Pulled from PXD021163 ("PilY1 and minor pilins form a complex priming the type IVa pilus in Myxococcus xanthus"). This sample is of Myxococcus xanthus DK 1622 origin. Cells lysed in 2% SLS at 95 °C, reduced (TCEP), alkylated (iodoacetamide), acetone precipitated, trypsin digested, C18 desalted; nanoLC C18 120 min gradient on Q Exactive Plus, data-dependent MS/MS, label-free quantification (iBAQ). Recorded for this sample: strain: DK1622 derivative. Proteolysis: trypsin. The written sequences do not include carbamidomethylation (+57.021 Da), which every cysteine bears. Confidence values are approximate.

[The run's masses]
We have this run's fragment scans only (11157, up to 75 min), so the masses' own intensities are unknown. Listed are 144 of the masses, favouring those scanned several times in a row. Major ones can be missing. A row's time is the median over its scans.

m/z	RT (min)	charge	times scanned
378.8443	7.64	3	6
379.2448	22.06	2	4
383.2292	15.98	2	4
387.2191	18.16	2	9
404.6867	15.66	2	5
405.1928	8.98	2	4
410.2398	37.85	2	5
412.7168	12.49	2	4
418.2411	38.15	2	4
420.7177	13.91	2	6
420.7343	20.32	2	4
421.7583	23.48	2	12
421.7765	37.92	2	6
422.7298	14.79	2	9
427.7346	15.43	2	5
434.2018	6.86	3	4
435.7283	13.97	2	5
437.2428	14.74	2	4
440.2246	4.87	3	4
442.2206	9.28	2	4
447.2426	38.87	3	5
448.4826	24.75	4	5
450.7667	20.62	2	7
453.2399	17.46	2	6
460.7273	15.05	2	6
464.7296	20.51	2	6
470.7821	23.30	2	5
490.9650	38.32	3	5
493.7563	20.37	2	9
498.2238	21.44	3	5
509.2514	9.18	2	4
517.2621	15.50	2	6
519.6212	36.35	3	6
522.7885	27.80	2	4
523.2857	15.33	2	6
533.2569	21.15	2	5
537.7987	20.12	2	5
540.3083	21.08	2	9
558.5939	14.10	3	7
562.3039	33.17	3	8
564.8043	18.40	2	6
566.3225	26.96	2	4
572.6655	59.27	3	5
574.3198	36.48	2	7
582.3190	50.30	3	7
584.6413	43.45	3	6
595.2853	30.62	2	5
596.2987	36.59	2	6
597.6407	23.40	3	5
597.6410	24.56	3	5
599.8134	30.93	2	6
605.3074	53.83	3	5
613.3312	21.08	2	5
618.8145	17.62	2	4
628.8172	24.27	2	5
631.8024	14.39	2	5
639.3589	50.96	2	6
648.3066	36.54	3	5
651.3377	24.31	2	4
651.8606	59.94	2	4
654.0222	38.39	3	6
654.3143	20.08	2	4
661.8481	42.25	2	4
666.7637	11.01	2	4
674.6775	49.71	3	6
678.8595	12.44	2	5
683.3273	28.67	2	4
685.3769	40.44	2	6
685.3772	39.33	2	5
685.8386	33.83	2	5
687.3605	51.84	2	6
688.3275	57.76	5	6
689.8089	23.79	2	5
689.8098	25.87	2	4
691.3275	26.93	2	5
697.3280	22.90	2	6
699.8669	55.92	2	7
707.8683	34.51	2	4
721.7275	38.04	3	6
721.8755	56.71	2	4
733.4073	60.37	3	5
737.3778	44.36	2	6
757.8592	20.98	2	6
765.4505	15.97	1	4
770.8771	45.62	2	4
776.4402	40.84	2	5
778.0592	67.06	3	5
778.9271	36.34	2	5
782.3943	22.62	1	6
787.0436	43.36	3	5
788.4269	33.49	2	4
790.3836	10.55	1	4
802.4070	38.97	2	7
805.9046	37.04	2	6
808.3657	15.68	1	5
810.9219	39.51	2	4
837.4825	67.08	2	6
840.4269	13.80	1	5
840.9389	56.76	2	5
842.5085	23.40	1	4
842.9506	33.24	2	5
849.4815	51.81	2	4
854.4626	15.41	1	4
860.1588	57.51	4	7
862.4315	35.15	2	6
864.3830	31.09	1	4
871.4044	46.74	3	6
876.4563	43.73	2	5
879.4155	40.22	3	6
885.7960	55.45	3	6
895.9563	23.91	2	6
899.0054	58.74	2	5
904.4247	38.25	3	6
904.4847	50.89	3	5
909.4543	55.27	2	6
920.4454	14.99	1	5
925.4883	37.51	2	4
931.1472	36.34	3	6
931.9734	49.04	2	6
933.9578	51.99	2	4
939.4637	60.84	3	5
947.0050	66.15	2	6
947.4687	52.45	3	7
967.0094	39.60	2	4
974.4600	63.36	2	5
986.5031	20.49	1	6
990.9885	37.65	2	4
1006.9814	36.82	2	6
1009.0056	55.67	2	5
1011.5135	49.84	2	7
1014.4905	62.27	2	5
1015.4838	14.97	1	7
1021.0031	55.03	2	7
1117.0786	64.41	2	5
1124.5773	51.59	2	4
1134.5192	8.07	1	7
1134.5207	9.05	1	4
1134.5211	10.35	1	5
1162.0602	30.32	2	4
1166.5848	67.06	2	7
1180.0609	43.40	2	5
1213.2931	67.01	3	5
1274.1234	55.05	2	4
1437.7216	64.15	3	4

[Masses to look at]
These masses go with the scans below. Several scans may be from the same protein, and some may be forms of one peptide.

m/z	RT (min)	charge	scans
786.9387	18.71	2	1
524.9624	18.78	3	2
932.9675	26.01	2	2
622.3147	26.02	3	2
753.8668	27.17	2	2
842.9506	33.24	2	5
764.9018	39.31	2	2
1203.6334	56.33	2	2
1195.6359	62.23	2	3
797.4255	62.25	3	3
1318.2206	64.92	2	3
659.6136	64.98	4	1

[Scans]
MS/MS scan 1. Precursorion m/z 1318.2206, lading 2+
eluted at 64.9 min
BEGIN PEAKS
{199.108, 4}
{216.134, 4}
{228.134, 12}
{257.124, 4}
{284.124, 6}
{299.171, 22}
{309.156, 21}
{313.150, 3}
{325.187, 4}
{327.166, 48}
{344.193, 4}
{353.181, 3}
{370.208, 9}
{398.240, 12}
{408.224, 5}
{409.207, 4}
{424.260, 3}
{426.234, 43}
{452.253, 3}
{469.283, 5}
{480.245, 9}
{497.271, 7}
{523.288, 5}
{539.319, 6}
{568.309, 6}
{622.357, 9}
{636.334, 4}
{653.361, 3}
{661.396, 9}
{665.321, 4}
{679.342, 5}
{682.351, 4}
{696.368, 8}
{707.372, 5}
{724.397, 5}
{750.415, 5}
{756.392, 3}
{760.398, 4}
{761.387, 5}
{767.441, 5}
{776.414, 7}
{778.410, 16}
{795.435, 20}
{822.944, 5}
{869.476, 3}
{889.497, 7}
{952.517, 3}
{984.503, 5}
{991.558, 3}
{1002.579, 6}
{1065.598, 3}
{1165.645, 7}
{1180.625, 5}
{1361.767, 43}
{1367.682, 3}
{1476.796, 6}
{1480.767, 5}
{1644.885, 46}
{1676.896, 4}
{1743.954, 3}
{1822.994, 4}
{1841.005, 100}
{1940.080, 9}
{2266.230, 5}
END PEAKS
Fragment matches: y7 776.414; y8 +L 889.497; y9 +L 1002.579; y10 +Y 1165.645; y12 +PV 1361.767; y13 +D 1476.796; y15 +PA 1644.885; y15^2 822.944; y16 +V 1743.954; y17 +P 1841.005; y18 +V 1940.080; y21 +PTQ 2266.230; b2 +LN 228.134; b3 +A 299.171; b4 +A 370.208; b6 +PT 568.309; b7 +Q 696.368; b8 +V 795.435; b10 +PV 991.558; y17-H2O 1822.994; b4-NH3 353.181; b7-NH3 679.342; b8-NH3 778.410; a8 767.441; int. PT 199.108; int. NAA 257.124; int. PAD 284.124; int. PTQ-H2O 309.156; int. QVP 325.187; int. PTQ 327.166; int. PTQV 426.234; int. PVPAD 480.245; int. PTQVP 523.288; int. PTQVPV 622.357
Best match: LNAAPTQVPVPADPVYLLDQTATIK [0.99]
From: Lipoprotein (MXAN_7039, Q1CWS1)

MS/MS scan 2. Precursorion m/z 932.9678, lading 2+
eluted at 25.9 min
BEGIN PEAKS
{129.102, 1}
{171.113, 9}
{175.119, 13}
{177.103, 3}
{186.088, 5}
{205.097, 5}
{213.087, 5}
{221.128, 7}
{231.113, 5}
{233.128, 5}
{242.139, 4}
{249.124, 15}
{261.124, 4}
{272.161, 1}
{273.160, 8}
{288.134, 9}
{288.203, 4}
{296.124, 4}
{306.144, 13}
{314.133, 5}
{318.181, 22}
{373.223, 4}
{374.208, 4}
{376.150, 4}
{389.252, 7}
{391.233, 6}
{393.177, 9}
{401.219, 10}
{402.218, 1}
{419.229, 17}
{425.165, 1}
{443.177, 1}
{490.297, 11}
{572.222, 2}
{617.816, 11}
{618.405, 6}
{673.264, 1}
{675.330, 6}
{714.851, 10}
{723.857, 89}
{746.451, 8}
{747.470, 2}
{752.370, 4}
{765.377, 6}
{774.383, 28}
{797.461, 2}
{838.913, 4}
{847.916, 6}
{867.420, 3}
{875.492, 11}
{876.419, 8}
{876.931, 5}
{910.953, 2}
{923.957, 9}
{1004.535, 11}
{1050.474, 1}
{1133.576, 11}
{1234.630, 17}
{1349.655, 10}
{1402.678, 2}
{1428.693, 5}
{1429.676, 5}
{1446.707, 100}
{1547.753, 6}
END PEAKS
Fragment matches: y1 +R 175.119; y2 +L 288.203; y3 +T 389.252; y4 +T 490.297; y6 +QK 746.451; y7 +E 875.492; y8 +E 1004.535; y9 +E 1133.576; y10 +T 1234.630; y10^2 617.816; y11 +D 1349.655; y11^2 675.330; y12 +P 1446.707; y12^2 723.857; y13 +T 1547.753; y13^2 774.383; y14^2 +F 847.916; y15^2 +G 876.419; b2 +IG 171.113; b3 +F 318.181; b4 +T 419.229; y12-H2O 1428.693; y12-NH3 1429.676; y12-H2O^2 714.851; y13-H2O^2 765.377; y14-H2O^2 838.913; y15-H2O^2 867.420; b4-H2O 401.219; a4 391.233; prec-H2O^2 923.957; int. GF-CO 177.103; int. GF 205.097; int. PD 213.087; int. FT-CO 221.128; int. FT-H2O 231.113; int. FT 249.124; int. GFT-H2O 288.134; int. TPD-H2O 296.124; int. GFT 306.144; int. TPD 314.133; int. PDTE 443.177; int. PDTEE 572.222
Best match: IGFTPDTEEEQKTTLR [0.99]
From: Lipoprotein (MXAN_7039, Q1CWS1)

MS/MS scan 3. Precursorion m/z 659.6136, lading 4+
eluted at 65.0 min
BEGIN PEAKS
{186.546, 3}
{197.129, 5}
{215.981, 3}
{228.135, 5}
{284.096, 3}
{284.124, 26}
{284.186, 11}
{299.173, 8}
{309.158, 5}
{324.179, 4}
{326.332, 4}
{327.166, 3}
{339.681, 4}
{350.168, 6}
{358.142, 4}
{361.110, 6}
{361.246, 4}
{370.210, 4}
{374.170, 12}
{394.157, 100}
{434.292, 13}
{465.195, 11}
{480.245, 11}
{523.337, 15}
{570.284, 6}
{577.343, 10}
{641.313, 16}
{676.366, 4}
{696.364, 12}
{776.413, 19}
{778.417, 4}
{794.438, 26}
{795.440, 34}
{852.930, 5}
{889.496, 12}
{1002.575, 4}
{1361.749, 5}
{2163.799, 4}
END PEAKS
Same neutral mass as scan 1, at another charge and at about the same time. Recurring here: scan 1's b3, b4, b7, b8, y7, y8, y9 and y12.
Fragment matches: y3 +TIK 361.246; y7 776.413; y8 +L 889.496; y9 +L 1002.575; y12 +PVY 1361.749; b2 +LN 228.135; b3 +A 299.173; b4 +A 370.210; b7 +PTQ 696.364; b8 +V 795.440; b8-NH3 778.417; int. PAD 284.124; int. PTQ-H2O 309.158; int. PTQ 327.166; int. PVPAD 480.245
Best match: LNAAPTQVPVPADPVYLLDQTATIK [0.90]
From: Lipoprotein (MXAN_7039, Q1CWS1)

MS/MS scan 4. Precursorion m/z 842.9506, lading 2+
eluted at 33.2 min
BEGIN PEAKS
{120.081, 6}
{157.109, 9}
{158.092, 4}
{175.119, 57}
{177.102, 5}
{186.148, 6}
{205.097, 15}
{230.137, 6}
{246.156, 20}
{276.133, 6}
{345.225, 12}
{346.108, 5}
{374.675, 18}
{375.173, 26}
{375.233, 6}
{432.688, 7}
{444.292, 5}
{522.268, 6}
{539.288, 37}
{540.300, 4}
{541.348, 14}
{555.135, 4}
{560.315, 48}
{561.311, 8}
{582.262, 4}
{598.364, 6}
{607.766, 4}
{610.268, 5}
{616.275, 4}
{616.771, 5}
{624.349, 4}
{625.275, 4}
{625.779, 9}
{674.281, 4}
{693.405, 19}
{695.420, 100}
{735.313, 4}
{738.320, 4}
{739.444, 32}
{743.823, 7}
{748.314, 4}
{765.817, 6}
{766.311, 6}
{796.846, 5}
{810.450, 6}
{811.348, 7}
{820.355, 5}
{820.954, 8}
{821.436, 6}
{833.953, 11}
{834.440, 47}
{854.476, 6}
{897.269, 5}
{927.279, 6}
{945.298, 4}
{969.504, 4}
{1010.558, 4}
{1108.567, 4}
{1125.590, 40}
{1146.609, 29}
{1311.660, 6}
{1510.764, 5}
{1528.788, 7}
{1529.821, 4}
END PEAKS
Fragment matches: y1 +R 175.119; y3 +TV 375.233; y5 +AN 560.315; y11 1146.609; y15 1528.788; b5 539.288; b10 1010.558; b11 +D 1125.590; b15 1510.764; y1-H2O 157.109; y1-NH3 158.092; b5-NH3 522.268; b11-NH3 1108.567; prec-H2O^2 833.953; prec-NH3^2 834.440
Best match: RGPIDTGSLLDANTVR [0.90]
From: Lipoprotein (MXAN_7039, Q1CWS1)

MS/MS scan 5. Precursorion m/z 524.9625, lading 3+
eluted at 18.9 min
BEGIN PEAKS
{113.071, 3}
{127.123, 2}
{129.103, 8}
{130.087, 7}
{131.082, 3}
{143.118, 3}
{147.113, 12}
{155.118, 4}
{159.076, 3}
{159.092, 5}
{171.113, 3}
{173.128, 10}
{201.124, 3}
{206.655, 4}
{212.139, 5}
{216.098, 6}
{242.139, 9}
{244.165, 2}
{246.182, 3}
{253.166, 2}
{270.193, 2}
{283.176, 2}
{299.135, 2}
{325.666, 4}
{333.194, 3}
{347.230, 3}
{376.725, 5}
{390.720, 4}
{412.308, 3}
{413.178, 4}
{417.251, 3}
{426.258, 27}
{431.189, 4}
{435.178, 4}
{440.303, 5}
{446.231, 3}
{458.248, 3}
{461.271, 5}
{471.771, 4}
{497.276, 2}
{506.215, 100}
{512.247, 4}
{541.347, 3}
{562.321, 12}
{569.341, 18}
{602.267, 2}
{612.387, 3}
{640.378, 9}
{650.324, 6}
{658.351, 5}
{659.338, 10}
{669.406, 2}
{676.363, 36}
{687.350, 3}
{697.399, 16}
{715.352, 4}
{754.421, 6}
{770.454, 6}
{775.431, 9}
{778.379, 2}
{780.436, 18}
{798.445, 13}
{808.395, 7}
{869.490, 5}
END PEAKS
Fragment matches: y1 +K 147.113; y2 +V 246.182; y3 +T 347.230; y4 +N 461.271; y5 +T 562.321; y6 +N 676.363; y7 +V 775.431; b2 +IR 270.193; b4 +GL 440.303; b5 +E 569.341; b6 +A 640.378; b7 +G 697.399; b8 +T 798.445; y1-H2O 129.103; y1-NH3 130.087; y6-H2O 658.351; y6-NH3 659.338; y9-H2O^2 458.248; b2-NH3 253.166; b4-NH3^2 212.139; b8-H2O 780.436; b8-H2O^2 390.720; b10-H2O^2 497.276; a5 541.347; a6 612.387; a7 669.406; a8 770.454; int. GT-CO 131.082; int. GL-CO 143.118; int. GT 159.076; int. GL 171.113; int. TV-CO 173.128; int. TV 201.124; int. NT 216.098; int. NTNT 431.189
Best match: IRGLEAGTVNTNTVK [0.99]
From: Lipoprotein (MXAN_7039, Q1CWS1)

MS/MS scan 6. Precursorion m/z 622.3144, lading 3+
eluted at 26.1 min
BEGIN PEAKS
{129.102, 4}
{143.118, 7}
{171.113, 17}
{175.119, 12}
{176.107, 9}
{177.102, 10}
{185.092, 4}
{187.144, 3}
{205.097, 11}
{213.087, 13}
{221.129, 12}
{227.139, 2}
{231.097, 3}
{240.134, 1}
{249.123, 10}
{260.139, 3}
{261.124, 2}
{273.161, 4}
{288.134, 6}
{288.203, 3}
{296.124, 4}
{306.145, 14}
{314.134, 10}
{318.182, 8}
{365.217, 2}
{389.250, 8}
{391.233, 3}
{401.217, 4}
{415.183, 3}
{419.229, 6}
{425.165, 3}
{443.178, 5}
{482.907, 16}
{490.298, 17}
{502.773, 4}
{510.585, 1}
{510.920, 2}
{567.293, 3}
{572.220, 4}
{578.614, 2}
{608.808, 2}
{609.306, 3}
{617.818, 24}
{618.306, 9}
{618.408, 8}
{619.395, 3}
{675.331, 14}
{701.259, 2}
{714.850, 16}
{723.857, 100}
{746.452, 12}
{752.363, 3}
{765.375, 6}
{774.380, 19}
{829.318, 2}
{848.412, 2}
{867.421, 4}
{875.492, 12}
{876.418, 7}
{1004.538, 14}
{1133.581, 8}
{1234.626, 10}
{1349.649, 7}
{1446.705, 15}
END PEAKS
Same neutral mass as scan 2, at another charge and at about the same time. Shared peaks include scan 2's y10, y10^2, y11, y11^2, y12, y12^2, y13^2 and y15^2.
Fragment matches: y1 +R 175.119; y2 +L 288.203; y3 +T 389.250; y4 +T 490.298; y6 +QK 746.452; y7 +E 875.492; y8 +E 1004.538; y8^2 502.773; y9 +E 1133.581; y9^2 567.293; y10 +T 1234.626; y10^2 617.818; y11 +D 1349.649; y11^2 675.331; y12 +P 1446.705; y12^2 723.857; y13^2 +T 774.380; y15^2 +GF 876.418; b2 +IG 171.113; b3 +F 318.182; b4 +T 419.229; y6-NH3^2 365.217; y10-H2O^2 608.808; y10-NH3^2 609.306; y12-H2O^2 714.850; y13-H2O^2 765.375; y15-H2O^2 867.421; b4-H2O 401.217; a2 143.118; a4 391.233; int. GF-CO 177.102; int. PD-CO 185.092; int. GF 205.097; int. PD 213.087; int. FT-CO 221.129; int. TE 231.097; int. FT 249.123; int. GFT-H2O 288.134; int. TPD-H2O 296.124; int. GFT 306.145; int. TPD 314.134; int. TPDT 415.183; int. PDTE 443.178; int. PDTEE 572.220; int. PDTEEE 701.259
Best match: IGFTPDTEEEQKTTLR [0.99]
From: Lipoprotein (MXAN_7039, Q1CWS1)

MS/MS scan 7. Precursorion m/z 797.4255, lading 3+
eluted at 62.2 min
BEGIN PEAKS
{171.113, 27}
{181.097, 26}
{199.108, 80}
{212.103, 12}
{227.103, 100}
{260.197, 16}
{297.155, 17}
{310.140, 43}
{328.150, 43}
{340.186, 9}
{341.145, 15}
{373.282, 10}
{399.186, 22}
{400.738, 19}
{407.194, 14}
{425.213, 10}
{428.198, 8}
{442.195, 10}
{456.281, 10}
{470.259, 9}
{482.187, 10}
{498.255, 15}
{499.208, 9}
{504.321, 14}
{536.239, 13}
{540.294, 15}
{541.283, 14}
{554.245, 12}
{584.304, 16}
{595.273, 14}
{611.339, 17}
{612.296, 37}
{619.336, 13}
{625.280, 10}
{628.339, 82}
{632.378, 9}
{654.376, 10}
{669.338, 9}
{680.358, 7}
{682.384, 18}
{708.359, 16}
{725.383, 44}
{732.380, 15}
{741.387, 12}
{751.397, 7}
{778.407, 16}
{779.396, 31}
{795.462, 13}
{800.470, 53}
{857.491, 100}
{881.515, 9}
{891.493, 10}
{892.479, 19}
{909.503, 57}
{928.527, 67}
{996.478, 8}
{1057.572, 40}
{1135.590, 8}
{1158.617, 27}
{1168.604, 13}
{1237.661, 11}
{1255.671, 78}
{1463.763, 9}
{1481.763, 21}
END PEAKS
Fragment matches: y2 +IK 260.197; y3 +L 373.282; y4 +M 504.321; y5 +Q 632.378; y7 +PA 800.470; y7^2 400.738; y8 +G 857.491; y9 +A 928.527; y10 +E 1057.572; y11 +T 1158.617; y12 +P 1255.671; y12^2 628.339; y14 +PE 1481.763; y14^2 741.387; b2 +NP 212.103; b3 +E 341.145; b4 +T 442.195; b6 +GL 612.296; b7 +L 725.383; b9 +AL 909.503; b11 +PE 1135.590; y12-H2O 1237.661; y12-H2O^2 619.336; y14-H2O 1463.763; y14-H2O^2 732.380; b5-NH3 482.187; b6-NH3 595.273; b7-NH3 708.359; b8-H2O 778.407; b8-NH3 779.396; b9-H2O 891.493; b9-NH3 892.479; a6 584.304; int. GL 171.113; int. PT-H2O 181.097; int. PT 199.108; int. PE 227.103; int. PAQ 297.155; int. PET-H2O 310.140; int. PET 328.150; int. LPE 340.186; int. PTEA 399.186; int. PAQM 428.198; int. PETGL 498.255; int. PAQML 541.283; int. PEPTE 554.245; int. PETGLL 611.339; int. PEPTEA 625.280
Best match: NPETGLLALPEPTEAGPAQMLIK [0.99]
From: Lipoprotein (MXAN_7039, Q1CWS1)

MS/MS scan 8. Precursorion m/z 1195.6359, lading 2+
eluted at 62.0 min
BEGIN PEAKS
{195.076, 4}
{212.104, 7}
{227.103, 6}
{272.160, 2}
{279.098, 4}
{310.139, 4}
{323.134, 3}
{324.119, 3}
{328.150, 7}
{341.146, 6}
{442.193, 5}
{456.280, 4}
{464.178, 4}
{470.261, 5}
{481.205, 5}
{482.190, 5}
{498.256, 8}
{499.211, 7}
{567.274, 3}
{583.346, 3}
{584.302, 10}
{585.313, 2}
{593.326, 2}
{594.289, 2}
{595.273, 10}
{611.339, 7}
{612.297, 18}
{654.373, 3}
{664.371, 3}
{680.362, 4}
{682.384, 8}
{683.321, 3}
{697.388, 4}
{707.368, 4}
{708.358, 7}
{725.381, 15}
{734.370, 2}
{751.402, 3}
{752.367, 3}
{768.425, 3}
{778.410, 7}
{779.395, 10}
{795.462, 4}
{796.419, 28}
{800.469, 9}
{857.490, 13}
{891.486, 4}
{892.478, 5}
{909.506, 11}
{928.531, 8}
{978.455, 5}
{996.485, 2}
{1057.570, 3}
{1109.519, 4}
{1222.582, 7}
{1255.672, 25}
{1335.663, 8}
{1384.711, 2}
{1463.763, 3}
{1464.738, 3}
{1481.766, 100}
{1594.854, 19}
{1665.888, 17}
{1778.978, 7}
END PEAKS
Same neutral mass as scan 7, at another charge and at about the same time. The peaks in common include that scan's b7, b9, y7, y8, y9, y10, y12 and y14.
Fragment matches: y7 800.469; y8 +G 857.490; y9 +A 928.531; y10 +E 1057.570; y12 +PT 1255.672; y13 +E 1384.711; y14 +P 1481.766; y15 +L 1594.854; y16 +A 1665.888; y17 +L 1778.978; b2 +NP 212.104; b3 +E 341.146; b4 +T 442.193; b5 +G 499.211; b6 +L 612.297; b7 +L 725.381; b8 +A 796.419; b9 +L 909.506; y14-H2O 1463.763; y14-NH3 1464.738; b2-NH3 195.076; b3-H2O 323.134; b3-NH3 324.119; b5-H2O 481.205; b5-NH3 482.190; b6-H2O 594.289; b6-NH3 595.273; b7-H2O 707.368; b7-NH3 708.358; b8-H2O 778.410; b8-NH3 779.395; b9-H2O 891.486; b9-NH3 892.478; a6 584.302; a7 697.388; a8 768.425; int. PE 227.103; int. TGL 272.160; int. PET-H2O 310.139; int. PET 328.150; int. PETGL 498.256; int. PETGLL 611.339
Best match: NPETGLLALPEPTEAGPAQMLIK [0.99]
From: Lipoprotein (MXAN_7039, Q1CWS1)

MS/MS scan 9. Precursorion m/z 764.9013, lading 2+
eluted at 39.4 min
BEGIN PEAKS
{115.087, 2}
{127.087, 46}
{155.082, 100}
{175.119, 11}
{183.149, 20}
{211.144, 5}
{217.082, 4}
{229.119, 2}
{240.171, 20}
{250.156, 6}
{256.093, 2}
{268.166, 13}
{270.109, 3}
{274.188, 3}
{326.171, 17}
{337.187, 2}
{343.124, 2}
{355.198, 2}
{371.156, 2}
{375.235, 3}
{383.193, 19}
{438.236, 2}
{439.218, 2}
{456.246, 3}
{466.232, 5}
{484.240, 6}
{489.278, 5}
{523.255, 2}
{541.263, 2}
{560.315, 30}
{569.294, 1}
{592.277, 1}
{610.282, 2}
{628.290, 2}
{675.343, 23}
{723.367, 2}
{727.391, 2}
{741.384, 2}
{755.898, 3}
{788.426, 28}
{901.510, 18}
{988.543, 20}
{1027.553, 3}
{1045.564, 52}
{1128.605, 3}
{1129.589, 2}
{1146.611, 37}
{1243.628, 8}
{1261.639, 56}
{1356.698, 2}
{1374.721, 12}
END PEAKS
Against scan 4, the neutral mass is about 156.10 Da lighter. Recurring here: scan 4's y1, y3, y5 and y11. Shifted by that mass: scan 4's b5 to 383.193 (b4 here).
Fragment matches: y1 +R 175.119; y2 +V 274.188; y3 +T 375.235; y4 +N 489.278; y5 +A 560.315; y6 +D 675.343; y7 +L 788.426; y8 +L 901.510; y9 +S 988.543; y10 +G 1045.564; y11 +T 1146.611; y12 +D 1261.639; y13 +I 1374.721; b2 +GP 155.082; b3 +I 268.166; b4 +D 383.193; b5 +T 484.240; b6 +G 541.263; b7 +S 628.290; b8 +L 741.384; y10-H2O 1027.553; y11-H2O 1128.605; y11-NH3 1129.589; y12-H2O 1243.628; y14-H2O^2 727.391; b3-H2O 250.156; b5-H2O 466.232; b6-H2O 523.255; b7-H2O 610.282; b8-H2O 723.367; a2 127.087; a3 240.171; a4 355.198; a5 456.246; prec-H2O^2 755.898; int. PI-CO 183.149; int. PI 211.144; int. DT 217.082; int. ID 229.119; int. PID 326.171
Best match: GPIDTGSLLDANTVR [0.99]
From: Lipoprotein (MXAN_7039, Q1CWS1)

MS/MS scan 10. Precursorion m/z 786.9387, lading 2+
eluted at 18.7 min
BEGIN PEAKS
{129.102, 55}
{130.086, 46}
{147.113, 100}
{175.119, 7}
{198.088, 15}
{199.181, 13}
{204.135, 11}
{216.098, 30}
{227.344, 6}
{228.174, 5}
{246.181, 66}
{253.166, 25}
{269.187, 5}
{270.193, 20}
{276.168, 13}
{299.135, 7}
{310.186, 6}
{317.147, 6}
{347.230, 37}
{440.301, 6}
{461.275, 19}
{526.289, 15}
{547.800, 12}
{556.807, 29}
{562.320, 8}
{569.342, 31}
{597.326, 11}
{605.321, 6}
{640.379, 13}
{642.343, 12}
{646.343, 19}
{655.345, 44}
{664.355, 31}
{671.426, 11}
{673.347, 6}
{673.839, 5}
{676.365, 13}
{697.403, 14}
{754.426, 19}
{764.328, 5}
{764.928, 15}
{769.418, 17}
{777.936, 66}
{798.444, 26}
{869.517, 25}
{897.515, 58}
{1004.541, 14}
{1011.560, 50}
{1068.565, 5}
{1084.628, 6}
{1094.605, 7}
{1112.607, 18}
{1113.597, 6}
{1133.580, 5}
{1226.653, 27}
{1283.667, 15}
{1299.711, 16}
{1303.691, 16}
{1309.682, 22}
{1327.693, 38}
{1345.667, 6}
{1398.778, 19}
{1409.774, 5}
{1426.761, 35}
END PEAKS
Same neutral mass as scan 5, at another charge and at about the same time. The peaks in common include scan 5's b7, b8, y1, y2, y3, y4, y5 and y6.
Fragment matches: y1 +K 147.113; y2 +V 246.181; y3 +T 347.230; y4 +N 461.275; y5 +T 562.320; y6 +N 676.365; y10 1004.541; y11 +E 1133.580; y13 +GL 1303.691; b2 +IR 270.193; b4 +GL 440.301; b5 +E 569.342; b6 +A 640.379; b7 +G 697.403; b8 +T 798.444; b9 +V 897.515; b10 +N 1011.560; b11 +T 1112.607; b11^2 556.807; b12 +N 1226.653; b13 +T 1327.693; b13^2 664.355; b14 +V 1426.761; y1-H2O 129.102; y1-NH3 130.086; b2-NH3 253.166; b3-NH3 310.186; b11-H2O 1094.605; b11-H2O^2 547.800; b12-NH3^2 605.321; b13-H2O 1309.682; b13-H2O^2 655.345; a9 869.517; a13 1299.711; a14 1398.778; prec-H2O^2 777.936; int. NT-H2O 198.088; int. NT 216.098; int. TNT-H2O 299.135; int. TNT 317.147
Best match: IRGLEAGTVNTNTVK [0.99]
From: Lipoprotein (MXAN_7039, Q1CWS1)

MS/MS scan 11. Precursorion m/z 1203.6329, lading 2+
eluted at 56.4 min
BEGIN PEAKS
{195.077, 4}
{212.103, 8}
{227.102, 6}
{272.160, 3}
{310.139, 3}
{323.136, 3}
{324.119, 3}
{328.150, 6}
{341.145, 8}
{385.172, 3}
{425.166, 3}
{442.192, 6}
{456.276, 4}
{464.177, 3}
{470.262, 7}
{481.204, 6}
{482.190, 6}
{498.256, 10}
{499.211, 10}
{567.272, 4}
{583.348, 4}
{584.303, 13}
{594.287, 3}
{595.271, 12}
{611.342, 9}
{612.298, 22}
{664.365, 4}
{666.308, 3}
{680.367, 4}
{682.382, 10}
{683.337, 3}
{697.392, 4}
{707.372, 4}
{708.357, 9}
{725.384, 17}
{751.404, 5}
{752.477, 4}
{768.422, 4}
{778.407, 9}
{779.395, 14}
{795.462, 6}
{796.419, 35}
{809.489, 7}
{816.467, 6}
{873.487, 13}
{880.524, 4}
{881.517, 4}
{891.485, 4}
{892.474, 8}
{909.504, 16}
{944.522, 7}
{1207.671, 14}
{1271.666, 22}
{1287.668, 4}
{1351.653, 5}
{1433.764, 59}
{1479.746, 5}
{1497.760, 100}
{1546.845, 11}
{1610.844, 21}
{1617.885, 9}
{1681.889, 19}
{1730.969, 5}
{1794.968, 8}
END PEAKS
Compared with scan 8, this peptide measures about 15.99 Da heavier. The peaks in common include scan 8's b2, b3, b4, b5, b6, b7, b8 and b9. Shifted by that mass: that scan's y7 to 816.467, y8 to 873.487, y9 to 944.522, y12 to 1271.666, y14 to 1497.760.
Fragment matches: y7 816.467; y8 +G 873.487; y9 +A 944.522; y12 +PTE 1271.666; y14 +PE 1497.760; y15 +L 1610.844; y16 +A 1681.889; y17 +L 1794.968; b2 +NP 212.103; b3 +E 341.145; b4 +T 442.192; b5 +G 499.211; b6 +L 612.298; b7 +L 725.384; b8 +A 796.419; b9 +L 909.504; y8-CH4SO 809.489; y9-CH4SO 880.524; y12-CH4SO 1207.671; y14-CH4SO 1433.764; y14-H2O 1479.746; y15-CH4SO 1546.845; y16-CH4SO 1617.885; y17-CH4SO 1730.969; b2-NH3 195.077; b3-H2O 323.136; b3-NH3 324.119; b4-NH3 425.166; b5-H2O 481.204; b5-NH3 482.190; b6-H2O 594.287; b6-NH3 595.271; b7-H2O 707.372; b7-NH3 708.357; b8-H2O 778.407; b8-NH3 779.395; b9-H2O 891.485; b9-NH3 892.474; a6 584.303; a7 697.392; a8 768.422; int. PE 227.102; int. TGL 272.160; int. PET-H2O 310.139; int. PET 328.150; int. PETG 385.172; int. PETGL 498.256; int. PETGLL 611.342
Best match: NPETGLLALPEPTEAGPAQM[Oxidation]LIK [0.99]
From: Lipoprotein (MXAN_7039, Q1CWS1)

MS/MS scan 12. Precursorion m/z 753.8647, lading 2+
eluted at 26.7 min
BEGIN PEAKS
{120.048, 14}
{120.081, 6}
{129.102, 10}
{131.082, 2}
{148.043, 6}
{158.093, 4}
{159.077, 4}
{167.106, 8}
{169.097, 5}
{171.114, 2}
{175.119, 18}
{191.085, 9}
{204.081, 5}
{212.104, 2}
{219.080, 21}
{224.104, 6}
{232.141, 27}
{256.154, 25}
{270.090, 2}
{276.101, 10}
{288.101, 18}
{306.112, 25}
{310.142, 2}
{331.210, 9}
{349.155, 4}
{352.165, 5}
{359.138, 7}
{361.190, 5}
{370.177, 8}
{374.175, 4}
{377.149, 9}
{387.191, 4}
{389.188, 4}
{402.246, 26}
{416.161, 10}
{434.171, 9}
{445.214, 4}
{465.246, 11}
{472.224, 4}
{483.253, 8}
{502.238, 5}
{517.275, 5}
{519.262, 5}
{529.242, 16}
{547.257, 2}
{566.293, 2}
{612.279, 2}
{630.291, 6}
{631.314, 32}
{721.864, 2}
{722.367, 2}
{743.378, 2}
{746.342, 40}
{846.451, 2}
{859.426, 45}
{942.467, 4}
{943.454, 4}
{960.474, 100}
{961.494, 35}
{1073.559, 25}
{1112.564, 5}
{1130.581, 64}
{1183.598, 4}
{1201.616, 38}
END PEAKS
Fragment matches: y1 +R 175.119; y2 +G 232.141; y3 +V 331.210; y4 +A 402.246; y5 +D 517.275; y6 +N 631.314; y7 +D 746.342; y8 +L 859.426; y9 +T 960.474; y10 +L 1073.559; y11 +G 1130.581; y12 +A 1201.616; b2 +GT 159.077; b3 +M[Oxidation] 306.112; b4 +A 377.149; b5 +G 434.171; b6 +L 547.257; y1-NH3 158.093; y9-H2O 942.467; y9-NH3 943.454; y9-NH3^2 472.224; y11-H2O 1112.564; y12-H2O 1183.598; b3-H2O 288.101; b4-H2O 359.138; b5-H2O 416.161; b6-CH4SO 483.253; b6-H2O 529.242; b7-H2O 630.291; b8-H2O 743.378; a2 131.082; a4 349.155; a6 519.262; prec-CH4SO^2 721.864; int. GL 171.114; int. M[Oxidation]A-CO 191.085; int. M[Oxidation]A 219.080; int. M[Oxidation]AG 276.101; int. M[Oxidation]AGL 389.188; prec-CH4SO^2 M+1 722.367
Best match: GTM[Oxidation]AGLTLDNDAVGR [0.99]
From: Lipoprotein (MXAN_7039, Q1CWS1)

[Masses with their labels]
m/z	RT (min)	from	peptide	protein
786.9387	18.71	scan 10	IRGLEAGTVNTNTVK	Lipoprotein (Q1CWS1)
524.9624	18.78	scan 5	IRGLEAGTVNTNTVK	Lipoprotein (Q1CWS1)
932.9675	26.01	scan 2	IGFTPDTEEEQKTTLR	Lipoprotein (Q1CWS1)
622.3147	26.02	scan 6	IGFTPDTEEEQKTTLR	Lipoprotein (Q1CWS1)
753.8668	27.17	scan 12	GTM[Oxidation]AGLTLDNDAVGR	Lipoprotein (Q1CWS1)
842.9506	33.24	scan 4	RGPIDTGSLLDANTVR	Lipoprotein (Q1CWS1)
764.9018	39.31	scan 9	GPIDTGSLLDANTVR	Lipoprotein (Q1CWS1)
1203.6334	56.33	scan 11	NPETGLLALPEPTEAGPAQM[Oxidation]LIK	Lipoprotein (Q1CWS1)
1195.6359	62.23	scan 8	NPETGLLALPEPTEAGPAQMLIK	Lipoprotein (Q1CWS1)
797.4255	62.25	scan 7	NPETGLLALPEPTEAGPAQMLIK	Lipoprotein (Q1CWS1)
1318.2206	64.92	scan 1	LNAAPTQVPVPADPVYLLDQTATIK	Lipoprotein (Q1CWS1)
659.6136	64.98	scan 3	LNAAPTQVPVPADPVYLLDQTATIK	Lipoprotein (Q1CWS1)

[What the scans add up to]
- Scans 1, 2, 3, 4, 5, 6, 7, 8, 9, 10, 11 and 12: 7 peptides of Lipoprotein (MXAN_7039, Q1CWS1). These scans cover residues 116-130, 304-326, 348-363, 366-381 and 526-565 of its 1015 residues.